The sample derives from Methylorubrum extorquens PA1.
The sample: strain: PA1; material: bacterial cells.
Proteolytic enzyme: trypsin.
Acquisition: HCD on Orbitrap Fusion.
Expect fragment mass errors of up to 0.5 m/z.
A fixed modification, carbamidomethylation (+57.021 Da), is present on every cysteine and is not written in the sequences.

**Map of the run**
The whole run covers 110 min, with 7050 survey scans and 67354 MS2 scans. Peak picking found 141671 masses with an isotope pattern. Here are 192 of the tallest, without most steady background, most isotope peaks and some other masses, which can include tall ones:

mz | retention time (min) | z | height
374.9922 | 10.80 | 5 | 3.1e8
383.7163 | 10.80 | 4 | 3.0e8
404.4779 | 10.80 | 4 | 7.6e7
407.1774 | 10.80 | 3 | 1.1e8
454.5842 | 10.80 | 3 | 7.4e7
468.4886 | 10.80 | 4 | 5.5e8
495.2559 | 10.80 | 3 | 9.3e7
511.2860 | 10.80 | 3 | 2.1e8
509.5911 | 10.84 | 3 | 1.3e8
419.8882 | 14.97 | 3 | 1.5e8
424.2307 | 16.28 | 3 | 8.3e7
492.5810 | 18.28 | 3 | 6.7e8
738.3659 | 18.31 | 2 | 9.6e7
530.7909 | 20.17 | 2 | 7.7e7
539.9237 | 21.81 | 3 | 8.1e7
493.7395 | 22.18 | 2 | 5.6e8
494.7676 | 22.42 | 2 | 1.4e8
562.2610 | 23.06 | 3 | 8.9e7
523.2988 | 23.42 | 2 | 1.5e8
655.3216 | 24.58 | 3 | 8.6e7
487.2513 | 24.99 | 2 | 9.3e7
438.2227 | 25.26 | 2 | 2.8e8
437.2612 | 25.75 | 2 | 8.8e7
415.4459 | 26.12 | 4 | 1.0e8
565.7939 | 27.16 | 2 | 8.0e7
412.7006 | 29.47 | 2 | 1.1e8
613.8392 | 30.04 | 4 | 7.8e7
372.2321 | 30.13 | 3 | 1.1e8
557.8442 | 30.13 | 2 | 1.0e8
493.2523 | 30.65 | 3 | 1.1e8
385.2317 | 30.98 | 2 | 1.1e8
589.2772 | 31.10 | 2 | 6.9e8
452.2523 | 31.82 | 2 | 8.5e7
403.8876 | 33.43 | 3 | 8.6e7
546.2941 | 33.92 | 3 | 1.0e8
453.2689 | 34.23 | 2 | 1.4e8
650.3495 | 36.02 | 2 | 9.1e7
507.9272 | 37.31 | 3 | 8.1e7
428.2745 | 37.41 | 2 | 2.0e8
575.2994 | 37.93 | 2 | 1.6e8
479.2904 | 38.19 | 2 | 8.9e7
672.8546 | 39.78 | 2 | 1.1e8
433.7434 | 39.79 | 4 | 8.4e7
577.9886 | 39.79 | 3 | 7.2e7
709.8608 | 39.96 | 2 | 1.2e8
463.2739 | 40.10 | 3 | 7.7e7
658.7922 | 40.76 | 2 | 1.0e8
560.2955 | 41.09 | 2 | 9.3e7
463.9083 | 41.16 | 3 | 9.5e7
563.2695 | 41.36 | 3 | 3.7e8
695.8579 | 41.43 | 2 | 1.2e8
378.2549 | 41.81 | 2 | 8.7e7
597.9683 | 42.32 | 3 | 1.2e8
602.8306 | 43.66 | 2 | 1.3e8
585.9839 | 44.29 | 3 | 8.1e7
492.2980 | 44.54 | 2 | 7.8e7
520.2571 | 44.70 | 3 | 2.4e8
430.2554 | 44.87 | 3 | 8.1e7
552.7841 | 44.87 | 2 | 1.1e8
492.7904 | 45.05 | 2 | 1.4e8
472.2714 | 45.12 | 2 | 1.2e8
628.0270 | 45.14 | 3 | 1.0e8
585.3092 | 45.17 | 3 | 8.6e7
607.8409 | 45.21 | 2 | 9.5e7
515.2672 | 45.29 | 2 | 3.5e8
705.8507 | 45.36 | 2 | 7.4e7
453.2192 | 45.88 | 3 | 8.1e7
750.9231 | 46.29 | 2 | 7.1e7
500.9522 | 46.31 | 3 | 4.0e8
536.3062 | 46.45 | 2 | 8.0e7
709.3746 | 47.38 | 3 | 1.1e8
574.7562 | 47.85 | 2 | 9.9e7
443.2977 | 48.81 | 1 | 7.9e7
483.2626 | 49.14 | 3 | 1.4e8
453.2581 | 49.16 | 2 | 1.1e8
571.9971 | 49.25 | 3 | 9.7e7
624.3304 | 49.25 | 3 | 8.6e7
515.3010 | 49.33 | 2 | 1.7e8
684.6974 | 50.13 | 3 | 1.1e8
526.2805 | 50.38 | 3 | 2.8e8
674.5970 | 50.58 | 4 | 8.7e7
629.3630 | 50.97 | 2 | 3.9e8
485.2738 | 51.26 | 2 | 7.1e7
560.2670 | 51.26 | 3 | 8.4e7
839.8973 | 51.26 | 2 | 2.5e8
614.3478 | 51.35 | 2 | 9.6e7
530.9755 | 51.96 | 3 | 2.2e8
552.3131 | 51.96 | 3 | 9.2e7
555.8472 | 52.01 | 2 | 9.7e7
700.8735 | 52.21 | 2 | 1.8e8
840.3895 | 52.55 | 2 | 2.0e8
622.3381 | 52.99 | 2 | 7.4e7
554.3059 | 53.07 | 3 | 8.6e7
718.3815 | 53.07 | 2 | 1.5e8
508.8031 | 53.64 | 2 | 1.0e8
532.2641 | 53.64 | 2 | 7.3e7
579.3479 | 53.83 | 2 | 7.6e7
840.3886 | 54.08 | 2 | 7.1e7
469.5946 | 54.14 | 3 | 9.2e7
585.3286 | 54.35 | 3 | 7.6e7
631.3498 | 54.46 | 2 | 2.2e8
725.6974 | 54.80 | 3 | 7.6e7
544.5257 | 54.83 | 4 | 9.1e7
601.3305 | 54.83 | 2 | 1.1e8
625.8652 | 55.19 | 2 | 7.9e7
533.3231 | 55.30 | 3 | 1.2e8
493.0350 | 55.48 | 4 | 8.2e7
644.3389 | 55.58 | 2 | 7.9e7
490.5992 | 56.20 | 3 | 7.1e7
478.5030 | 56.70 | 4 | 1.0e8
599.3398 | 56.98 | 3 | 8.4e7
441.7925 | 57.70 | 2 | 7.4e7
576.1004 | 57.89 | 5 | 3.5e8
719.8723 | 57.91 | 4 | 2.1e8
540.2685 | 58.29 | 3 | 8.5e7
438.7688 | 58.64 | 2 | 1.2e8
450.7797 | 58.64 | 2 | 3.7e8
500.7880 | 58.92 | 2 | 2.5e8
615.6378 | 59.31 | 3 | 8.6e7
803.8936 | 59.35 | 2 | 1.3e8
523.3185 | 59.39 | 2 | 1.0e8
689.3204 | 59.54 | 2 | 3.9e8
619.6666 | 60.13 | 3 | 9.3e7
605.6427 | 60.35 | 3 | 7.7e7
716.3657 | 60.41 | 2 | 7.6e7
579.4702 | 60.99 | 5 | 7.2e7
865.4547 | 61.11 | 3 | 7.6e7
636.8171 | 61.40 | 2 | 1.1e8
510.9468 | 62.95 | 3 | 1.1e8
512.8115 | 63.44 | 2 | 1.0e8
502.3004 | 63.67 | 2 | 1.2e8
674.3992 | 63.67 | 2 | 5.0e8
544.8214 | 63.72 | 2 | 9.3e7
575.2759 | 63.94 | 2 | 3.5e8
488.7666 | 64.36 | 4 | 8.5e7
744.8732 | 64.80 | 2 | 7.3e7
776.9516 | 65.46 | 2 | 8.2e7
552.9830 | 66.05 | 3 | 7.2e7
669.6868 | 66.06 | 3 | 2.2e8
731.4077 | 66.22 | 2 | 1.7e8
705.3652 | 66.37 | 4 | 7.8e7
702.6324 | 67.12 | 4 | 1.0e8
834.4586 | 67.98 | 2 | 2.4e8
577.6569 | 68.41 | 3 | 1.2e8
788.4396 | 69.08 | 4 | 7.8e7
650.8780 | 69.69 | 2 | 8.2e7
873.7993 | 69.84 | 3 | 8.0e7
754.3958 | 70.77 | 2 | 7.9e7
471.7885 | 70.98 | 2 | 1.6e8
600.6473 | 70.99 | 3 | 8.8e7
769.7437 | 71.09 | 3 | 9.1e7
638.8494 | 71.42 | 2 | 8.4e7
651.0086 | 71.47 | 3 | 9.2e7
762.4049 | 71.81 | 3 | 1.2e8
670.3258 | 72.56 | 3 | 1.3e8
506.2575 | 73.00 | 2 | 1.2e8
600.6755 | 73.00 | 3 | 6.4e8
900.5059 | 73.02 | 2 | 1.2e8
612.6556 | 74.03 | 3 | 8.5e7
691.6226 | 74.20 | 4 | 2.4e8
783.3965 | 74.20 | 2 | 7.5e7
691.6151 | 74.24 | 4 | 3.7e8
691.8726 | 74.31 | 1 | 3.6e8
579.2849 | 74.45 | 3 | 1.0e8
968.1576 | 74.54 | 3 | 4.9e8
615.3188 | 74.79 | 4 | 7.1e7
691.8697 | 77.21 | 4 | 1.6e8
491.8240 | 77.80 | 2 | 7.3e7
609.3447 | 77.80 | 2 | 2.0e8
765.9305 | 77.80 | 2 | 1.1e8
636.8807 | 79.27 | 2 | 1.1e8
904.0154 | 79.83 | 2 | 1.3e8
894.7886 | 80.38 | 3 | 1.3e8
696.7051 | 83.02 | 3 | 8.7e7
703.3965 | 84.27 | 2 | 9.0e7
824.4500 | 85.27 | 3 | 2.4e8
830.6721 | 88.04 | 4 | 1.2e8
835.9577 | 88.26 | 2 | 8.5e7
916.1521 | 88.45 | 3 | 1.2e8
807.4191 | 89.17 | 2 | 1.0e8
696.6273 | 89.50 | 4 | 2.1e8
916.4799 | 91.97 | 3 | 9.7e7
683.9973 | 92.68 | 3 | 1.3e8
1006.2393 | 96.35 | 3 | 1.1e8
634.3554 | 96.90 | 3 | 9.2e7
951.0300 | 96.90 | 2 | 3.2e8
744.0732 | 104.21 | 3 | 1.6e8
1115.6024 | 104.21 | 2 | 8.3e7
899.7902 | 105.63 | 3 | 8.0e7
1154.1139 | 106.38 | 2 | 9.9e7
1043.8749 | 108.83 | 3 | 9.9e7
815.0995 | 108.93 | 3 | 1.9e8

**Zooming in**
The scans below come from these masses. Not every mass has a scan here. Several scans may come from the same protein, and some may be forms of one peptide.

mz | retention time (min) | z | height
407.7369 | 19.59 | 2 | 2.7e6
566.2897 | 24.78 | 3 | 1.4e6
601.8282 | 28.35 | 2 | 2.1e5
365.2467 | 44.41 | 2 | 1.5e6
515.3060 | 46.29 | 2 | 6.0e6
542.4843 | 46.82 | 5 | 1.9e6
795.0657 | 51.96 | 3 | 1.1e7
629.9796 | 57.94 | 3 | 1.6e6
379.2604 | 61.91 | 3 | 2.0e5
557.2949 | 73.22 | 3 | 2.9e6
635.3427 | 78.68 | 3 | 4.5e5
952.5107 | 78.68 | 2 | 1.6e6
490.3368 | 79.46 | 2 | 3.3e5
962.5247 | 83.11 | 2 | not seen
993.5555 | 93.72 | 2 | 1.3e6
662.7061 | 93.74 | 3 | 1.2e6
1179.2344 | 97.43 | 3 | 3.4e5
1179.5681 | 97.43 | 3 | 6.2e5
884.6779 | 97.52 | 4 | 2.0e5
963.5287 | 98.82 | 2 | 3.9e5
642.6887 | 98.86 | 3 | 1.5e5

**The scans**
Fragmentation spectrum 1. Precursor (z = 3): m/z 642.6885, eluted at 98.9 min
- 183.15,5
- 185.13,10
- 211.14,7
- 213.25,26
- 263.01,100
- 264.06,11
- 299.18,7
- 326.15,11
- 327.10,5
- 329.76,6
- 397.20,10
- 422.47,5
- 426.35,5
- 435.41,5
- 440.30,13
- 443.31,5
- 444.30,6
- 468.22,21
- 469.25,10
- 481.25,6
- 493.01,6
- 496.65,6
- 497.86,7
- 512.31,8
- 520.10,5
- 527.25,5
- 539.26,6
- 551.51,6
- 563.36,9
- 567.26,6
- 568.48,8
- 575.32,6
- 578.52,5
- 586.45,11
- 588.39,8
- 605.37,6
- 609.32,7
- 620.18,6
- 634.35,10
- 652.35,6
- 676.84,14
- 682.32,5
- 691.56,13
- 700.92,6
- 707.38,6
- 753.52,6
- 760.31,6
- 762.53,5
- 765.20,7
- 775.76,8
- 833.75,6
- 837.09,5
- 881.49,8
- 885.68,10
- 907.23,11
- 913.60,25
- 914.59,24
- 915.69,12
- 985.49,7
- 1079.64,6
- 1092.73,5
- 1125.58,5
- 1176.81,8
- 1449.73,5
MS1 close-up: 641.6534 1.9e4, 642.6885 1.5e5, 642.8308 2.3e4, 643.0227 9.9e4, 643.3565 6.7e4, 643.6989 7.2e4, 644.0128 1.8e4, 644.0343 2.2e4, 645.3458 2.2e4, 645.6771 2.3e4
Assignment: VLAPLDAAPGGTSRFPLPF
Confidence: strong, 90%
From: Putative diacylglycerol kinase (TK0001_4434, A0A2N9AUN2, Methylorubrum extorquens)
Peak identities: 185.13 is a2; 213.25 is b2; 263.01 is y2; 444.30 is b10-H2O^2; 588.39 is y11^2; 609.32 is b6; 620.18 is y5

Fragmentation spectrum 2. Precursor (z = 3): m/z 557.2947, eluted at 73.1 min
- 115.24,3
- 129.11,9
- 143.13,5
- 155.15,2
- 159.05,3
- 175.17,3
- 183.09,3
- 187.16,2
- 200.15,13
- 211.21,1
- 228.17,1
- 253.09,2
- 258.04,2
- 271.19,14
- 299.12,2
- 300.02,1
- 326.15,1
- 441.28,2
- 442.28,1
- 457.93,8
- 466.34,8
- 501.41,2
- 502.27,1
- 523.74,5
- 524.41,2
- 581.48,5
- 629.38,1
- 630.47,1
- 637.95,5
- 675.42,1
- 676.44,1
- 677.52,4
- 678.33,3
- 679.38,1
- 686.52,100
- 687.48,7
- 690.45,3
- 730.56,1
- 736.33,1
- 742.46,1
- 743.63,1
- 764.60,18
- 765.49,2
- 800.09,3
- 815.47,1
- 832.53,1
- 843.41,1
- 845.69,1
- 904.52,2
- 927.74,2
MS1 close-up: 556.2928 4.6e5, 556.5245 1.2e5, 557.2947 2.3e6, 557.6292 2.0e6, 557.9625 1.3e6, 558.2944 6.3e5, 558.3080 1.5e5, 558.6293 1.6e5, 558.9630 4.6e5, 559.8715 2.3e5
Assignment: AAGVPLDDVMAELGRR
Confidence: very strong, 99%
From: Phosphoribosyl-ATP pyrophosphatase (hisE, A0A2N9ARZ1, Methylorubrum extorquens)
Peak identities: 115.24 is a2; 143.13 is b2; 175.17 is y1; 200.15 is b3; 271.19 is a4; 299.12 is b4; 466.34 is y8^2; 523.74 is y9^2; 581.48 is y10^2; 637.95 is y11^2; 677.52 is y12-H2O^2; 686.52 is y12^2; 764.60 is y14^2; 800.09 is y15^2

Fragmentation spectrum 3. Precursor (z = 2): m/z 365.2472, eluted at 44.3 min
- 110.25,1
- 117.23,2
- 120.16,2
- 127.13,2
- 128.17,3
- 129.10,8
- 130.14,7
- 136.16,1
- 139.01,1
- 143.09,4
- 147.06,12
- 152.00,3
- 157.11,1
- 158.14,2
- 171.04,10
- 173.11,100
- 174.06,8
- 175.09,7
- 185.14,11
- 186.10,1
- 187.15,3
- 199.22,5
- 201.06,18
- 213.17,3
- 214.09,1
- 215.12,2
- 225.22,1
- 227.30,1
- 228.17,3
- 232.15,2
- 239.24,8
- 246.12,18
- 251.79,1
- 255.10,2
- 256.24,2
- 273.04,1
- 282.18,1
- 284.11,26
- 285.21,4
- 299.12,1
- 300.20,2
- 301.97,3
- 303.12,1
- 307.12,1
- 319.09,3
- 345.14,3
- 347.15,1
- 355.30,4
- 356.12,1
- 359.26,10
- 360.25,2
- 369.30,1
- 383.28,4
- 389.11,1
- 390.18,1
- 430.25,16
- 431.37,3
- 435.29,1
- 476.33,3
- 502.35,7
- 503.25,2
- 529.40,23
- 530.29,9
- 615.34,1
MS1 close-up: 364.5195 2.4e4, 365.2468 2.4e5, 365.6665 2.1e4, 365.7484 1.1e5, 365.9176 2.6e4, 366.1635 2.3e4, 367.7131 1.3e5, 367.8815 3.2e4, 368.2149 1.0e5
Assignment: SLVALVK
Confidence: very strong, 99%
From: Putative thiamine-phosphate pyrophosphorylase (TMP pyrophosphorylase) (TMP-PPase) (Thiamine-phosphate synthase) (KEC54_13310, A0A1P8QUG3, Methylorubrum extorquens)
Peak identities: 129.10 is y1-H2O; 147.06 is y1; 173.11 is a2; 201.06 is b2; 228.17 is y2-H2O; 246.12 is y2; 359.26 is y3; 360.25 is y3 isotope; 430.25 is y4; 431.37 is y4 isotope; 529.40 is y5; 530.29 is y5 isotope

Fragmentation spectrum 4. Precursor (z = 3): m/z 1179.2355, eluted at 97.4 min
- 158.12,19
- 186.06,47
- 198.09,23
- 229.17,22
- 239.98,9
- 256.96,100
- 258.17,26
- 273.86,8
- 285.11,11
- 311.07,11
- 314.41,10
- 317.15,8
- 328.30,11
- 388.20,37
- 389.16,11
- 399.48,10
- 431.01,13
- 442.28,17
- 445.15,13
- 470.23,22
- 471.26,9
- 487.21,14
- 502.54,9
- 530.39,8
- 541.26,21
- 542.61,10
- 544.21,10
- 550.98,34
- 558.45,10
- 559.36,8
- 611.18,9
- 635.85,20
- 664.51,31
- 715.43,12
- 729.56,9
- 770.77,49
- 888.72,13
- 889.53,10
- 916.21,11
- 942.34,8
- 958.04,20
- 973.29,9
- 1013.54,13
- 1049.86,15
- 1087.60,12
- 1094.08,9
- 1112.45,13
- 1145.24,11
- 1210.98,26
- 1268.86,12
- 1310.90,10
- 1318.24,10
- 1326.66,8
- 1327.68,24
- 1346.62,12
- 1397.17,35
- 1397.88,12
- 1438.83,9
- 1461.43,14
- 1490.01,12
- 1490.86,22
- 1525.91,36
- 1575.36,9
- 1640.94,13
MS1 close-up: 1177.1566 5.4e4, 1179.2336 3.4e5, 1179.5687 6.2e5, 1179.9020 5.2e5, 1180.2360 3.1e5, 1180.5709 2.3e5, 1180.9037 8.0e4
Assignment: NAAMVAGETGVDYLMVGGLFPDGVAPDAEEVRER
Confidence: strong, 90%
From: Putative thiamine-phosphate pyrophosphorylase (TMP pyrophosphorylase) (TMP-PPase) (Thiamine-phosphate synthase) (KEC54_13310, A0A1P8QUG3, Methylorubrum extorquens)
Peak identities: 158.12 is a2 or y1-NH3; 186.06 is b2; 229.17 is a3; 239.98 is b3-NH3; 256.96 is b3; 388.20 is b4; 389.16 is b4 isotope; 442.28 is y3-H2O; 470.23 is b5-NH3; 471.26 is b5-NH3 isotope; 487.21 is b5; 541.26 is b6-NH3 or y4-H2O; 550.98 is y9^2; 635.85 is y11^2; 664.51 is y12^2; 715.43 is y20^3; 770.77 is y14^2; 1094.08 is y31^3; 1210.98 is y22^2; 1327.68 is y12; 1346.62 is y25^2; 1397.17 is y26^2; 1461.43 is y27^2; 1490.01 is y28^2

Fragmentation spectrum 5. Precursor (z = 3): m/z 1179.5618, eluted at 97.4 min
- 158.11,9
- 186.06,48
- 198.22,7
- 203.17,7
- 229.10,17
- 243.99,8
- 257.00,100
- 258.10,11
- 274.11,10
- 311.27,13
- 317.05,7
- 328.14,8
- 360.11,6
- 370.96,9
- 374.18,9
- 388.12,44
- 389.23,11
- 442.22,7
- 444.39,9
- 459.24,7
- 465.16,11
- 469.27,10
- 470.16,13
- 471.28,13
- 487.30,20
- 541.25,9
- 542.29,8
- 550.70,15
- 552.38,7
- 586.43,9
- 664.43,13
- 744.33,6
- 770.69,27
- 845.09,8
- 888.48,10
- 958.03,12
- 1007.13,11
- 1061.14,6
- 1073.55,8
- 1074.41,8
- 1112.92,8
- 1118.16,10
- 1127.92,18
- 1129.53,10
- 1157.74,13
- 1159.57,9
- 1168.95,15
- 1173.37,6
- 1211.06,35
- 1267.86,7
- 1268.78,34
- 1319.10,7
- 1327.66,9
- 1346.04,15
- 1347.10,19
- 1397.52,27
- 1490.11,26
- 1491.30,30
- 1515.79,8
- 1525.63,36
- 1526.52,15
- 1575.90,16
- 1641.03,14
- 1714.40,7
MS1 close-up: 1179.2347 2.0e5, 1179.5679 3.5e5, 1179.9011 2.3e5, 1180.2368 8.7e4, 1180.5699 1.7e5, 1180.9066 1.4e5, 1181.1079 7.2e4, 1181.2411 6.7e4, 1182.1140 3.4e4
Assignment: not identified

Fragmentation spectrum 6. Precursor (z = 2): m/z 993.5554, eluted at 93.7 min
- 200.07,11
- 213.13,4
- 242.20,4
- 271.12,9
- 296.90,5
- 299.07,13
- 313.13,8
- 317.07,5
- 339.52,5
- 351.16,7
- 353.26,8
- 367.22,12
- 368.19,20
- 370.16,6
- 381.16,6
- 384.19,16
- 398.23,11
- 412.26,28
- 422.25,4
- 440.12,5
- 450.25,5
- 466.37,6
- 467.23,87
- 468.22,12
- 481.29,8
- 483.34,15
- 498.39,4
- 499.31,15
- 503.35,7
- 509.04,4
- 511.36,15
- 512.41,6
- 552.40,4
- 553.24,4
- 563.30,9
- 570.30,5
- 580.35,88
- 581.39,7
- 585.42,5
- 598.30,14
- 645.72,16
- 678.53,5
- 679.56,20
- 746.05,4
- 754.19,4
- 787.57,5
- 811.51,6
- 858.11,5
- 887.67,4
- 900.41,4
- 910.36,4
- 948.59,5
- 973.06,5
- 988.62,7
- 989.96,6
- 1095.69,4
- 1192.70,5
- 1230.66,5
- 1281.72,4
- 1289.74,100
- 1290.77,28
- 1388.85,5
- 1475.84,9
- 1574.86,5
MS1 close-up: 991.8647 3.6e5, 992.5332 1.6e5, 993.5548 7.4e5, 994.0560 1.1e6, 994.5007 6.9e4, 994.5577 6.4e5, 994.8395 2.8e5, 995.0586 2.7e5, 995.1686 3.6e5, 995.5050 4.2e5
Assignment: GAAVLVSVPGFTGDIVSVAAR
Confidence: very strong, 99%
From: Putative thiamine-phosphate pyrophosphorylase (TMP pyrophosphorylase) (TMP-PPase) (Thiamine-phosphate synthase) (KEC54_13310, A0A1P8QUG3, Methylorubrum extorquens)
Peak identities: 200.07 is b3; 271.12 is a4; 299.07 is b4; 317.07 is y3; 384.19 is a5; 398.23 is y4-H2O; 412.26 is b5; 483.34 is a6; 503.35 is y5; 511.36 is b6; 512.41 is b6 isotope; 570.30 is a7; 580.35 is b7-H2O; 581.39 is b7-H2O isotope; 585.42 is y6-NH3; 598.30 is b7; 645.72 is y13^2; 679.56 is b8-H2O; 887.67 is y9; 988.62 is y10; 1192.70 is y12; 1289.74 is y13; 1290.77 is y13 isotope; 1388.85 is y14; 1475.84 is y15; 1574.86 is y16

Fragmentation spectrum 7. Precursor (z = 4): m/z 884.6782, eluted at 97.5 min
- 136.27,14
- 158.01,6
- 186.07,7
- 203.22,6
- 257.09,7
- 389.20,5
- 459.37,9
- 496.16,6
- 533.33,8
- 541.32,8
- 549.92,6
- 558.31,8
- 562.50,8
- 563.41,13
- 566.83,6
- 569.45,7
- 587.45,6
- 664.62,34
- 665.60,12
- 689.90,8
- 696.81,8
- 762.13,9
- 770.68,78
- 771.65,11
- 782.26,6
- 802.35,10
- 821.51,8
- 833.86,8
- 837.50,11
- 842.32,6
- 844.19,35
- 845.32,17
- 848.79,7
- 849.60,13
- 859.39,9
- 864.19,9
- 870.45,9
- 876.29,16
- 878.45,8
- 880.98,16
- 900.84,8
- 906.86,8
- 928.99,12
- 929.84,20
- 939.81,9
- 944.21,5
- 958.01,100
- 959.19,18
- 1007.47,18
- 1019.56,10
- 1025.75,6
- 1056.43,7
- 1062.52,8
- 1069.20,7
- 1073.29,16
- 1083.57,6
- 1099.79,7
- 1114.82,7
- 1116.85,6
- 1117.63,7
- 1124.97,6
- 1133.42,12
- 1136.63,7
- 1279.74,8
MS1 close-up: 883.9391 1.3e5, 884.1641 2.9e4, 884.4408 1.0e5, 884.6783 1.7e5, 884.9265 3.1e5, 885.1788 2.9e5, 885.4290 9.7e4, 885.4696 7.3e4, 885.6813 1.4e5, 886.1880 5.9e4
The same neutral mass as scan 4, in a different charge state and at about the same time. The peaks in common include scan 4's b2, b3, y12^2 and y14^2.
Assignment: NAAMVAGETGVDYLMVGGLFPDGVAPDAEEVRER
Confidence: strong, 90%
From: Putative thiamine-phosphate pyrophosphorylase (TMP pyrophosphorylase) (TMP-PPase) (Thiamine-phosphate synthase) (KEC54_13310, A0A1P8QUG3, Methylorubrum extorquens)
Peak identities: 136.27 is imm Y; 186.07 is b2; 257.09 is b3; 558.31 is b6; 664.62 is y12^2; 770.68 is y14^2; 844.19 is y15^2; 870.45 is y7-H2O; 928.99 is y17^2; 1007.47 is y19^2; 1083.57 is y9-NH3; 1117.63 is y32^3; 1133.42 is b23^2; 1279.74 is b13

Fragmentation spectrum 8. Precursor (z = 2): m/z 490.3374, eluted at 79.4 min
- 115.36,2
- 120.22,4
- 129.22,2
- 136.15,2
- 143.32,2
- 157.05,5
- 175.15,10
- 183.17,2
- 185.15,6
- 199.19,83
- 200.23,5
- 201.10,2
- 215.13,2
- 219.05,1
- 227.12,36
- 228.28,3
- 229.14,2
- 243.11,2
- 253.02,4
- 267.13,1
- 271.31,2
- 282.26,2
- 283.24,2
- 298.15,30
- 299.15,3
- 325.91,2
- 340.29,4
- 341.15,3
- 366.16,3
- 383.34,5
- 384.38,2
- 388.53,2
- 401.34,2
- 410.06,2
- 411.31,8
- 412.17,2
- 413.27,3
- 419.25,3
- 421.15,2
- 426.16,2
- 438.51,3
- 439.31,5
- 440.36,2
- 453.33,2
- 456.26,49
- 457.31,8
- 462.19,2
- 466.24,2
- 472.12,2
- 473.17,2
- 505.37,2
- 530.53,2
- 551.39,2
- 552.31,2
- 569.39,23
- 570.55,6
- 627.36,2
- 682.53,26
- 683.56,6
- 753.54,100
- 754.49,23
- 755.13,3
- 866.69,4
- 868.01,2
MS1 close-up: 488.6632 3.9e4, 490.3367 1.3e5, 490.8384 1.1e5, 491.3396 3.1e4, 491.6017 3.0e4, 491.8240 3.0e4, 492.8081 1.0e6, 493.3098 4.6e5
Assignment: LIALLPALR
Confidence: very strong, 99%
From: Putative diacylglycerol kinase (TK0001_4434, A0A2N9AUN2, Methylorubrum extorquens)
Peak identities: 157.05 is y1-H2O; 175.15 is y1; 199.19 is a2; 227.12 is b2; 298.15 is b3; 383.34 is a4; 411.31 is b4; 412.17 is b4 isotope; 439.31 is y4-NH3; 440.36 is y4-NH3 isotope; 456.26 is y4; 457.31 is y4 isotope; 551.39 is y5-H2O; 569.39 is y5; 570.55 is y5 isotope; 682.53 is y6; 683.56 is y6 isotope; 753.54 is y7; 754.49 is y7 isotope; 866.69 is y8

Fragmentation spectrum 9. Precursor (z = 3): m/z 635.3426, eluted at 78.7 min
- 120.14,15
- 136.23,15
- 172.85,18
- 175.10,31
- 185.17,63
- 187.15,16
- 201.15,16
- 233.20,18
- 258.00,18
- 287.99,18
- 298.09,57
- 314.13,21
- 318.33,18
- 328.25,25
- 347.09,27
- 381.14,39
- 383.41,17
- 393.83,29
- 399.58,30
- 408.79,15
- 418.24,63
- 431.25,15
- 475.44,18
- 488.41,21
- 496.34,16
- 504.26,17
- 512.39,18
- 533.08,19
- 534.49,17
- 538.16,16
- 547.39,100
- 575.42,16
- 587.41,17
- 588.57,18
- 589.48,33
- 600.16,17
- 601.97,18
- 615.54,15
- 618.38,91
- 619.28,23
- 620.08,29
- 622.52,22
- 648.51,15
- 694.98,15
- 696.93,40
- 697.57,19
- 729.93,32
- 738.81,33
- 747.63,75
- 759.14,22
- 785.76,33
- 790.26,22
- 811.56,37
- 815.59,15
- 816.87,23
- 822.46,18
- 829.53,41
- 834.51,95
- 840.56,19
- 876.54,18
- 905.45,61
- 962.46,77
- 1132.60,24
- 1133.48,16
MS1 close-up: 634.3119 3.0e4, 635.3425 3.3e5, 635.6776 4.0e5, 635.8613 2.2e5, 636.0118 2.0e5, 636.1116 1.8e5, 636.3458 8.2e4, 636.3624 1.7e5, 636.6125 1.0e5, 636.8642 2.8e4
Assignment: LALLTPYGLGASEAEATAR
Confidence: very strong, 99%
From: Putative thiamine-phosphate pyrophosphorylase (TMP pyrophosphorylase) (TMP-PPase) (Thiamine-phosphate synthase) (KEC54_13310, A0A1P8QUG3, Methylorubrum extorquens)
Peak identities: 136.23 is imm Y; 175.10 is y1; 185.17 is b2; 347.09 is y3; 418.24 is y4; 512.39 is b5; 547.39 is y5; 618.38 is y6; 619.28 is y6 isotope; 648.51 is y13^2; 696.93 is y14^2; 747.63 is y15^2; 829.53 is b8; 834.51 is y8; 905.45 is y9; 962.46 is y10; 1132.60 is y12; 1133.48 is y12 isotope

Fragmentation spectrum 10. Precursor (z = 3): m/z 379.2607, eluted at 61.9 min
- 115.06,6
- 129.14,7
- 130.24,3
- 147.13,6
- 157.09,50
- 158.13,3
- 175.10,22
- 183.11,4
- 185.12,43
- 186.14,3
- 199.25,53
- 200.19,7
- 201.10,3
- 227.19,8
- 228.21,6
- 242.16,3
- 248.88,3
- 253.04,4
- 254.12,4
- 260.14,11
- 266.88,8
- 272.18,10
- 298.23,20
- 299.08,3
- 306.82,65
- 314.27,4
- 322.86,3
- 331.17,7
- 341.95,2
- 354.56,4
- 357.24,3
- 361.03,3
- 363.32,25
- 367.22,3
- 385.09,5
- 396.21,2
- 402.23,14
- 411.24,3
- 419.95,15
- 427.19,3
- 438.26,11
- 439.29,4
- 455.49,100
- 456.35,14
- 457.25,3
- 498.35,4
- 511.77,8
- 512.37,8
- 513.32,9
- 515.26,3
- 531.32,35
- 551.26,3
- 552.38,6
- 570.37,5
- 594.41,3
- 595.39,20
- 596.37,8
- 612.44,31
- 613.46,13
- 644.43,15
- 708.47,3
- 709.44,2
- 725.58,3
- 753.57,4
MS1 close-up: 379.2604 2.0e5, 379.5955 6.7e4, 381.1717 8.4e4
Against scan 8, this peptide measures about 156.10 Da heavier. The peaks in common include scan 8's b2, b3 and y1. Moved by the same mass: that scan's y4 to 612.44 (y5 here), y5 to 725.58 (y6 here).
Assignment: LIALLPALRR
Confidence: very strong, 99%
From: Putative diacylglycerol kinase (TK0001_4434, A0A2N9AUN2, Methylorubrum extorquens)
Peak identities: 157.09 is y1-H2O; 175.10 is y1; 199.25 is a2; 227.19 is b2; 298.23 is b3; 306.82 is y5^2; 331.17 is y2; 363.32 is y6^2; 419.95 is y7^2; 455.49 is y8^2; 515.26 is y4; 595.39 is y5-NH3; 596.37 is y5-NH3 isotope; 612.44 is y5; 613.46 is y5 isotope; 725.58 is y6

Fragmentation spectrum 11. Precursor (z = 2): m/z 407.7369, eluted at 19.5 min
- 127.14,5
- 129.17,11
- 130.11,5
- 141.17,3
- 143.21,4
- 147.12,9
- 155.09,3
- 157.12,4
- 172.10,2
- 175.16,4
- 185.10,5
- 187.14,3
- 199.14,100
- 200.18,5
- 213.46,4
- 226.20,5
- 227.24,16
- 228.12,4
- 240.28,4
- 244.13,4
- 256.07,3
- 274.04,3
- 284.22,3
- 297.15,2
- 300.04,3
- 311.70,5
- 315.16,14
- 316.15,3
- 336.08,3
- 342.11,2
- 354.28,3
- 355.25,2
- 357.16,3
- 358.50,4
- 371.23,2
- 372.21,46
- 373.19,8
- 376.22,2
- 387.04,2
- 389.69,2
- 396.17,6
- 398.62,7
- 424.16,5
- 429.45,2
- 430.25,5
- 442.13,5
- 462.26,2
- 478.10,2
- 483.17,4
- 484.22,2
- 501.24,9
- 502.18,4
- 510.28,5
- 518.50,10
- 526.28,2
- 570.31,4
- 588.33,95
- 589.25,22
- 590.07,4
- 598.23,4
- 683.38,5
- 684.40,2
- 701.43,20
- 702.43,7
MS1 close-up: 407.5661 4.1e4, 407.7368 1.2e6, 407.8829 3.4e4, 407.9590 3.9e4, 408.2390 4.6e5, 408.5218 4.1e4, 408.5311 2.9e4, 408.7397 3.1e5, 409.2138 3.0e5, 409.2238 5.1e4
Assignment: LLSEGPAK
Confidence: very strong, 99%
From: Phosphoribosyl-ATP pyrophosphatase (hisE, A0A2N9ARZ1, Methylorubrum extorquens)
Peak identities: 129.17 is y1-H2O; 147.12 is y1; 199.14 is a2; 227.24 is b2; 315.16 is y3; 372.21 is y4; 373.19 is y4 isotope; 501.24 is y5; 502.18 is y5 isotope; 570.31 is y6-H2O; 588.33 is y6; 589.25 is y6 isotope; 683.38 is y7-H2O; 701.43 is y7; 702.43 is y7 isotope

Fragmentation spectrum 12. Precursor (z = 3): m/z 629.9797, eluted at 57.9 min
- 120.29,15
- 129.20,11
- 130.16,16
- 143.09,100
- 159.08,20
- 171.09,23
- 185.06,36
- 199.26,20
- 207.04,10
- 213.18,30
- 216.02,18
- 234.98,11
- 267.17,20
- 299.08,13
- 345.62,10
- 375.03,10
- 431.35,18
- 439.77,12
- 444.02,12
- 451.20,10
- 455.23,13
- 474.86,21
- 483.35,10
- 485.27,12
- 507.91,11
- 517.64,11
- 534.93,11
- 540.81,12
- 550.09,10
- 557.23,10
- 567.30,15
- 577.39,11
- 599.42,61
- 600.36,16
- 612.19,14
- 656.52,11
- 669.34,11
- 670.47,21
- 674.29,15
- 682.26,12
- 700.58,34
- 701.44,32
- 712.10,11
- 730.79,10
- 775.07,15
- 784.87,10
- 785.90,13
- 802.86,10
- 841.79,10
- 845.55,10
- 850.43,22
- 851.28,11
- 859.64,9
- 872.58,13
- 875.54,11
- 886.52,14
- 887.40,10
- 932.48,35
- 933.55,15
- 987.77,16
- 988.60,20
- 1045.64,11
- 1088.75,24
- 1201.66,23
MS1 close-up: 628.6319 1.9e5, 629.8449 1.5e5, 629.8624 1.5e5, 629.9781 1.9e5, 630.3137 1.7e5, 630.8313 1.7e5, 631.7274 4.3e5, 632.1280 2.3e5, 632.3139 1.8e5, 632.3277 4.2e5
Assignment: AVNTDGELTTWTPAHFK
Confidence: very strong, 99%
From: Putative diacylglycerol kinase (TK0001_4434, A0A2N9AUN2, Methylorubrum extorquens)
Peak identities: 120.29 is imm F; 129.20 is y1-H2O; 130.16 is y1-NH3; 143.09 is a2; 159.08 is imm W; 171.09 is b2; 267.17 is b3-H2O; 431.35 is y3; 444.02 is y7^2; 451.20 is b9^2; 483.35 is b5-H2O; 485.27 is y4-NH3 or y8-H2O^2; 599.42 is y5; 600.36 is y5 isotope; 669.34 is b7-H2O; 700.58 is y6; 802.86 is y14^2; 859.64 is y15^2; 886.52 is y7; 887.40 is y7 isotope; 987.77 is y8; 1088.75 is y9; 1201.66 is y10

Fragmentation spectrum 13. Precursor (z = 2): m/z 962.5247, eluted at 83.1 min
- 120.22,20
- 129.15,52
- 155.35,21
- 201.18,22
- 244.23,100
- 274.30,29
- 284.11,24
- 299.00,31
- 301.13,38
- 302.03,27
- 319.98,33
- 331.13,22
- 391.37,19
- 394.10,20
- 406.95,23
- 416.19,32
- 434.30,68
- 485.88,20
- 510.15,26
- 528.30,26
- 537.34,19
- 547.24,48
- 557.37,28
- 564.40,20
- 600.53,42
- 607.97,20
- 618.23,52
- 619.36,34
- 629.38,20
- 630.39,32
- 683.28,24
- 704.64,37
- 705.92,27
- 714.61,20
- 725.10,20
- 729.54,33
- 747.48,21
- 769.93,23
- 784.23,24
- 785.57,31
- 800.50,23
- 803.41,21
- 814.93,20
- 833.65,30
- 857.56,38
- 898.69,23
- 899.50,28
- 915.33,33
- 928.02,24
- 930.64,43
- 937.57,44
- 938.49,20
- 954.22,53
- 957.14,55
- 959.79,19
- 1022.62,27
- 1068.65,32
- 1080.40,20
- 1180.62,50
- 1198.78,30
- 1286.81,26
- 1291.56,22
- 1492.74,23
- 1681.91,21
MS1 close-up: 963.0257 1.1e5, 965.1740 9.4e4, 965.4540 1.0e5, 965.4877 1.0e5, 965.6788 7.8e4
Assignment: KLGEEAVEAVIAAVQGDPK
Confidence: moderate, 75%
Could also be: KLGEEAVEAVIAAVQDGPK (very weak, 15%)
From: Phosphoribosyl-ATP pyrophosphatase (hisE, A0A2N9ARZ1, Methylorubrum extorquens), if the peptide is right
Peak identities for the first candidate: 129.15 is y1-H2O; 244.23 is y2; 299.00 is b3; 416.19 is y4; 557.37 is b5; 714.61 is y7; 785.57 is y8; 898.69 is y9 or y18^2; 899.50 is a9; 1068.65 is y11

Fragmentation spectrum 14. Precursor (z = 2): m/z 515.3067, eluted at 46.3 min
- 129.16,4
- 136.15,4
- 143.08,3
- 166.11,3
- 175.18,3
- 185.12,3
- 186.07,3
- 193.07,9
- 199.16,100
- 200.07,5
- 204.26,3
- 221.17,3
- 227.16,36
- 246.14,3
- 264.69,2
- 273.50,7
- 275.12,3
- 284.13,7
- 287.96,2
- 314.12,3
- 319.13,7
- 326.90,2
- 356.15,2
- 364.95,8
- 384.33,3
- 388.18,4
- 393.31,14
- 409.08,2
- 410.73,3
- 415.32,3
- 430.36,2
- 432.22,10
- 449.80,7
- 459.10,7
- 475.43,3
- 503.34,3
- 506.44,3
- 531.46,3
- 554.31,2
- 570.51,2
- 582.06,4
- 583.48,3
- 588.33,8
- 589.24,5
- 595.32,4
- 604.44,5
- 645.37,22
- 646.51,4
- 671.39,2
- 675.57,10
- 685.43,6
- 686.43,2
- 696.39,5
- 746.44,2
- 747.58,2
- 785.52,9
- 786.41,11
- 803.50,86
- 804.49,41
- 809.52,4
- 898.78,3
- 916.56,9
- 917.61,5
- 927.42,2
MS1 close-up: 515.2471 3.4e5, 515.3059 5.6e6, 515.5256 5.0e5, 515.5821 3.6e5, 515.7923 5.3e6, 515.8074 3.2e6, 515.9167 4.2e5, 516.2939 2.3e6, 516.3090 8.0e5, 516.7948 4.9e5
Assignment: ILGTGGVLGSR
Confidence: very strong, 99%
From: Putative thiamine-phosphate pyrophosphorylase (TMP pyrophosphorylase) (TMP-PPase) (Thiamine-phosphate synthase) (KEC54_13310, A0A1P8QUG3, Methylorubrum extorquens)
Peak identities: 175.18 is y1; 199.16 is a2; 227.16 is b2; 284.13 is b3; 319.13 is y3; 364.95 is y8-H2O^2; 393.31 is y9-H2O^2; 432.22 is y4; 588.33 is y6; 645.37 is y7; 646.51 is y7 isotope; 746.44 is y8; 786.41 is y9-NH3; 803.50 is y9; 804.49 is y9 isotope; 916.56 is y10; 917.61 is y10 isotope

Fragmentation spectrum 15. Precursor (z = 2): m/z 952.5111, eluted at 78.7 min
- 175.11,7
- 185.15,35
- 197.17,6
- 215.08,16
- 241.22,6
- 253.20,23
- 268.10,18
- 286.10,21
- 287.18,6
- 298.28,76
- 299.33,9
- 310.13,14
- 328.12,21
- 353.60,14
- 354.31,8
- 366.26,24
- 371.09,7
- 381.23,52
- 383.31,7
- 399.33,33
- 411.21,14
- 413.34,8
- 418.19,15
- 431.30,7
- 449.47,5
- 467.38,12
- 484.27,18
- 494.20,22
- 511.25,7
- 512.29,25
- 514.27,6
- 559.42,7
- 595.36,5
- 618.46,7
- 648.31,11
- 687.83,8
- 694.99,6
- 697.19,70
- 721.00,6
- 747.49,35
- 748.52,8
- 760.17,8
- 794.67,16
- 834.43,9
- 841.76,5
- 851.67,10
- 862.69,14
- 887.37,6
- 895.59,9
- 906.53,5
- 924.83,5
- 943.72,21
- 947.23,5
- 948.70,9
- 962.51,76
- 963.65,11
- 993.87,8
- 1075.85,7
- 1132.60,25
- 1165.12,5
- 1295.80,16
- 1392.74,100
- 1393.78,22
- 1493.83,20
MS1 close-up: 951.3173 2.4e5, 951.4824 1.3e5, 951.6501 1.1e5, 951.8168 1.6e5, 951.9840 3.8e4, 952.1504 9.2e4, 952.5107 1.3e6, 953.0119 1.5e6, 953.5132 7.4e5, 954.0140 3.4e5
Same neutral mass as scan 9, in a different charge state and at about the same time. The peaks in common include that scan's y1, y4, y6, y8, y10, y12, y13^2 and y14^2.
Assignment: LALLTPYGLGASEAEATAR
Confidence: very strong, 99%
From: Putative thiamine-phosphate pyrophosphorylase (TMP pyrophosphorylase) (TMP-PPase) (Thiamine-phosphate synthase) (KEC54_13310, A0A1P8QUG3, Methylorubrum extorquens)
Peak identities: 175.11 is y1; 185.15 is b2; 298.28 is b3; 383.31 is a4; 411.21 is b4; 418.19 is y4; 512.29 is b5; 618.46 is y6; 648.31 is y13^2; 697.19 is y14^2; 747.49 is y7; 748.52 is y7 isotope; 834.43 is y8; 851.67 is y17-H2O^2; 943.72 is p-H2O^2; 962.51 is y10; 963.65 is y10 isotope; 1132.60 is y12; 1295.80 is y13; 1392.74 is y14; 1393.78 is y14 isotope; 1493.83 is y15

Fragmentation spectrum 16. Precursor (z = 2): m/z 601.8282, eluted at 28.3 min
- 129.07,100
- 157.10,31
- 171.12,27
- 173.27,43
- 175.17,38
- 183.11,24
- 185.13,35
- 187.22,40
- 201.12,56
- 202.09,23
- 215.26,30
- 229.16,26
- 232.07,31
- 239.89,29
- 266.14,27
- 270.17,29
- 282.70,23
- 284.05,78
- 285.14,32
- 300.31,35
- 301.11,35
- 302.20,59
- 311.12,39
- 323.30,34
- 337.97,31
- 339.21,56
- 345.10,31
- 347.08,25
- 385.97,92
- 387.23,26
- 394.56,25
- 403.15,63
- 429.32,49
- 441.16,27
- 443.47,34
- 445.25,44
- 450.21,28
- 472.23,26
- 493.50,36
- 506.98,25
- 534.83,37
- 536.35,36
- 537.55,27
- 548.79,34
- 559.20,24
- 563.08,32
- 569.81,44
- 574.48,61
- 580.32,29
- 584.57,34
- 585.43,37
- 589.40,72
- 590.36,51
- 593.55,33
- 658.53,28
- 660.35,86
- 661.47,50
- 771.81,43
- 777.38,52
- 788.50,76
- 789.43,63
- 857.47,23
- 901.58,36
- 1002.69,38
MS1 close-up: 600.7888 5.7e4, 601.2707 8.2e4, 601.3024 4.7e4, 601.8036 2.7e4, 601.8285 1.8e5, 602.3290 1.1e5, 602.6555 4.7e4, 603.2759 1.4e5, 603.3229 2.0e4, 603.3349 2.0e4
Assignment: VTTIQASVGNGR
Confidence: very strong, 99%
From: Putative diacylglycerol kinase (TK0001_4434, A0A2N9AUN2, Methylorubrum extorquens)
Peak identities: 157.10 is y1-H2O; 175.17 is y1; 183.11 is b2-H2O; 201.12 is b2; 232.07 is y2; 302.20 is b3; 387.23 is a4; 403.15 is y4; 589.40 is y6; 660.35 is y7; 788.50 is y8; 857.47 is b9; 901.58 is y9; 1002.69 is y10

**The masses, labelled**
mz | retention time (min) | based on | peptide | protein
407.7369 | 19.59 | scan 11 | LLSEGPAK | hisE
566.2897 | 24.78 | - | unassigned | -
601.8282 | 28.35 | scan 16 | VTTIQASVGNGR | Putative diacylglycerol kinase (A0A2N9AUN2)
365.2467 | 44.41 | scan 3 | SLVALVK | Putative thiamine-phosphate pyrophosphorylase (TMP pyrophosphorylase) (TMP-PPase) (Thiamine-phosphate synthase) (A0A1P8QUG3)
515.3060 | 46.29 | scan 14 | ILGTGGVLGSR | Putative thiamine-phosphate pyrophosphorylase (TMP pyrophosphorylase) (TMP-PPase) (Thiamine-phosphate synthase) (A0A1P8QUG3)
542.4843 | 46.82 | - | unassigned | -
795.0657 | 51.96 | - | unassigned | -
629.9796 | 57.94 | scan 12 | AVNTDGELTTWTPAHFK | Putative diacylglycerol kinase (A0A2N9AUN2)
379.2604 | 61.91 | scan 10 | LIALLPALRR | Putative diacylglycerol kinase (A0A2N9AUN2)
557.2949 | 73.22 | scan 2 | AAGVPLDDVMAELGRR | hisE
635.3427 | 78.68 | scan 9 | LALLTPYGLGASEAEATAR | Putative thiamine-phosphate pyrophosphorylase (TMP pyrophosphorylase) (TMP-PPase) (Thiamine-phosphate synthase) (A0A1P8QUG3)
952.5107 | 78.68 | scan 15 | LALLTPYGLGASEAEATAR | Putative thiamine-phosphate pyrophosphorylase (TMP pyrophosphorylase) (TMP-PPase) (Thiamine-phosphate synthase) (A0A1P8QUG3)
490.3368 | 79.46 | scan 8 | LIALLPALR | Putative diacylglycerol kinase (A0A2N9AUN2)
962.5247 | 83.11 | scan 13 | KLGEEAVEAVIAAVQGDPK (uncertain) | hisE, if the peptide is right
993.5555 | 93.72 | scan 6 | GAAVLVSVPGFTGDIVSVAAR | Putative thiamine-phosphate pyrophosphorylase (TMP pyrophosphorylase) (TMP-PPase) (Thiamine-phosphate synthase) (A0A1P8QUG3)
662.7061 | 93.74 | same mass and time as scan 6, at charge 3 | GAAVLVSVPGFTGDIVSVAAR | Putative thiamine-phosphate pyrophosphorylase (TMP pyrophosphorylase) (TMP-PPase) (Thiamine-phosphate synthase) (A0A1P8QUG3)
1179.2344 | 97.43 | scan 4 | NAAMVAGETGVDYLMVGGLFPDGVAPDAEEVRER | Putative thiamine-phosphate pyrophosphorylase (TMP pyrophosphorylase) (TMP-PPase) (Thiamine-phosphate synthase) (A0A1P8QUG3)
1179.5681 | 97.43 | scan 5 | unassigned | -
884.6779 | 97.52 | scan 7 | NAAMVAGETGVDYLMVGGLFPDGVAPDAEEVRER | Putative thiamine-phosphate pyrophosphorylase (TMP pyrophosphorylase) (TMP-PPase) (Thiamine-phosphate synthase) (A0A1P8QUG3)
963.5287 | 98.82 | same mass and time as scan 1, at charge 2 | VLAPLDAAPGGTSRFPLPF | Putative diacylglycerol kinase (A0A2N9AUN2)
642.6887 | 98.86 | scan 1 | VLAPLDAAPGGTSRFPLPF | Putative diacylglycerol kinase (A0A2N9AUN2)

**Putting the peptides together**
- Scans 1, 8, 10, 12 and 16: 5 peptides of Putative diacylglycerol kinase (TK0001_4434, A0A2N9AUN2, Methylorubrum extorquens). These scans cover residues 189-200, 232-241, 267-283 and 291-309 of its 309 residues.
- Scans 2 and 11: 2 peptides of Phosphoribosyl-ATP pyrophosphatase (hisE, A0A2N9ARZ1, Methylorubrum extorquens). These scans cover residues 38-45 and 86-101 of its 116 residues. Scan 13 may belong here too.
- Scans 3, 4, 6, 7, 9, 14 and 15: 5 peptides of Putative thiamine-phosphate pyrophosphorylase (TMP pyrophosphorylase) (TMP-PPase) (Thiamine-phosphate synthase) (KEC54_13310, A0A1P8QUG3, Methylorubrum extorquens). These scans cover residues 13-31, 56-62, 72-92 and 120-164 of its 222 residues.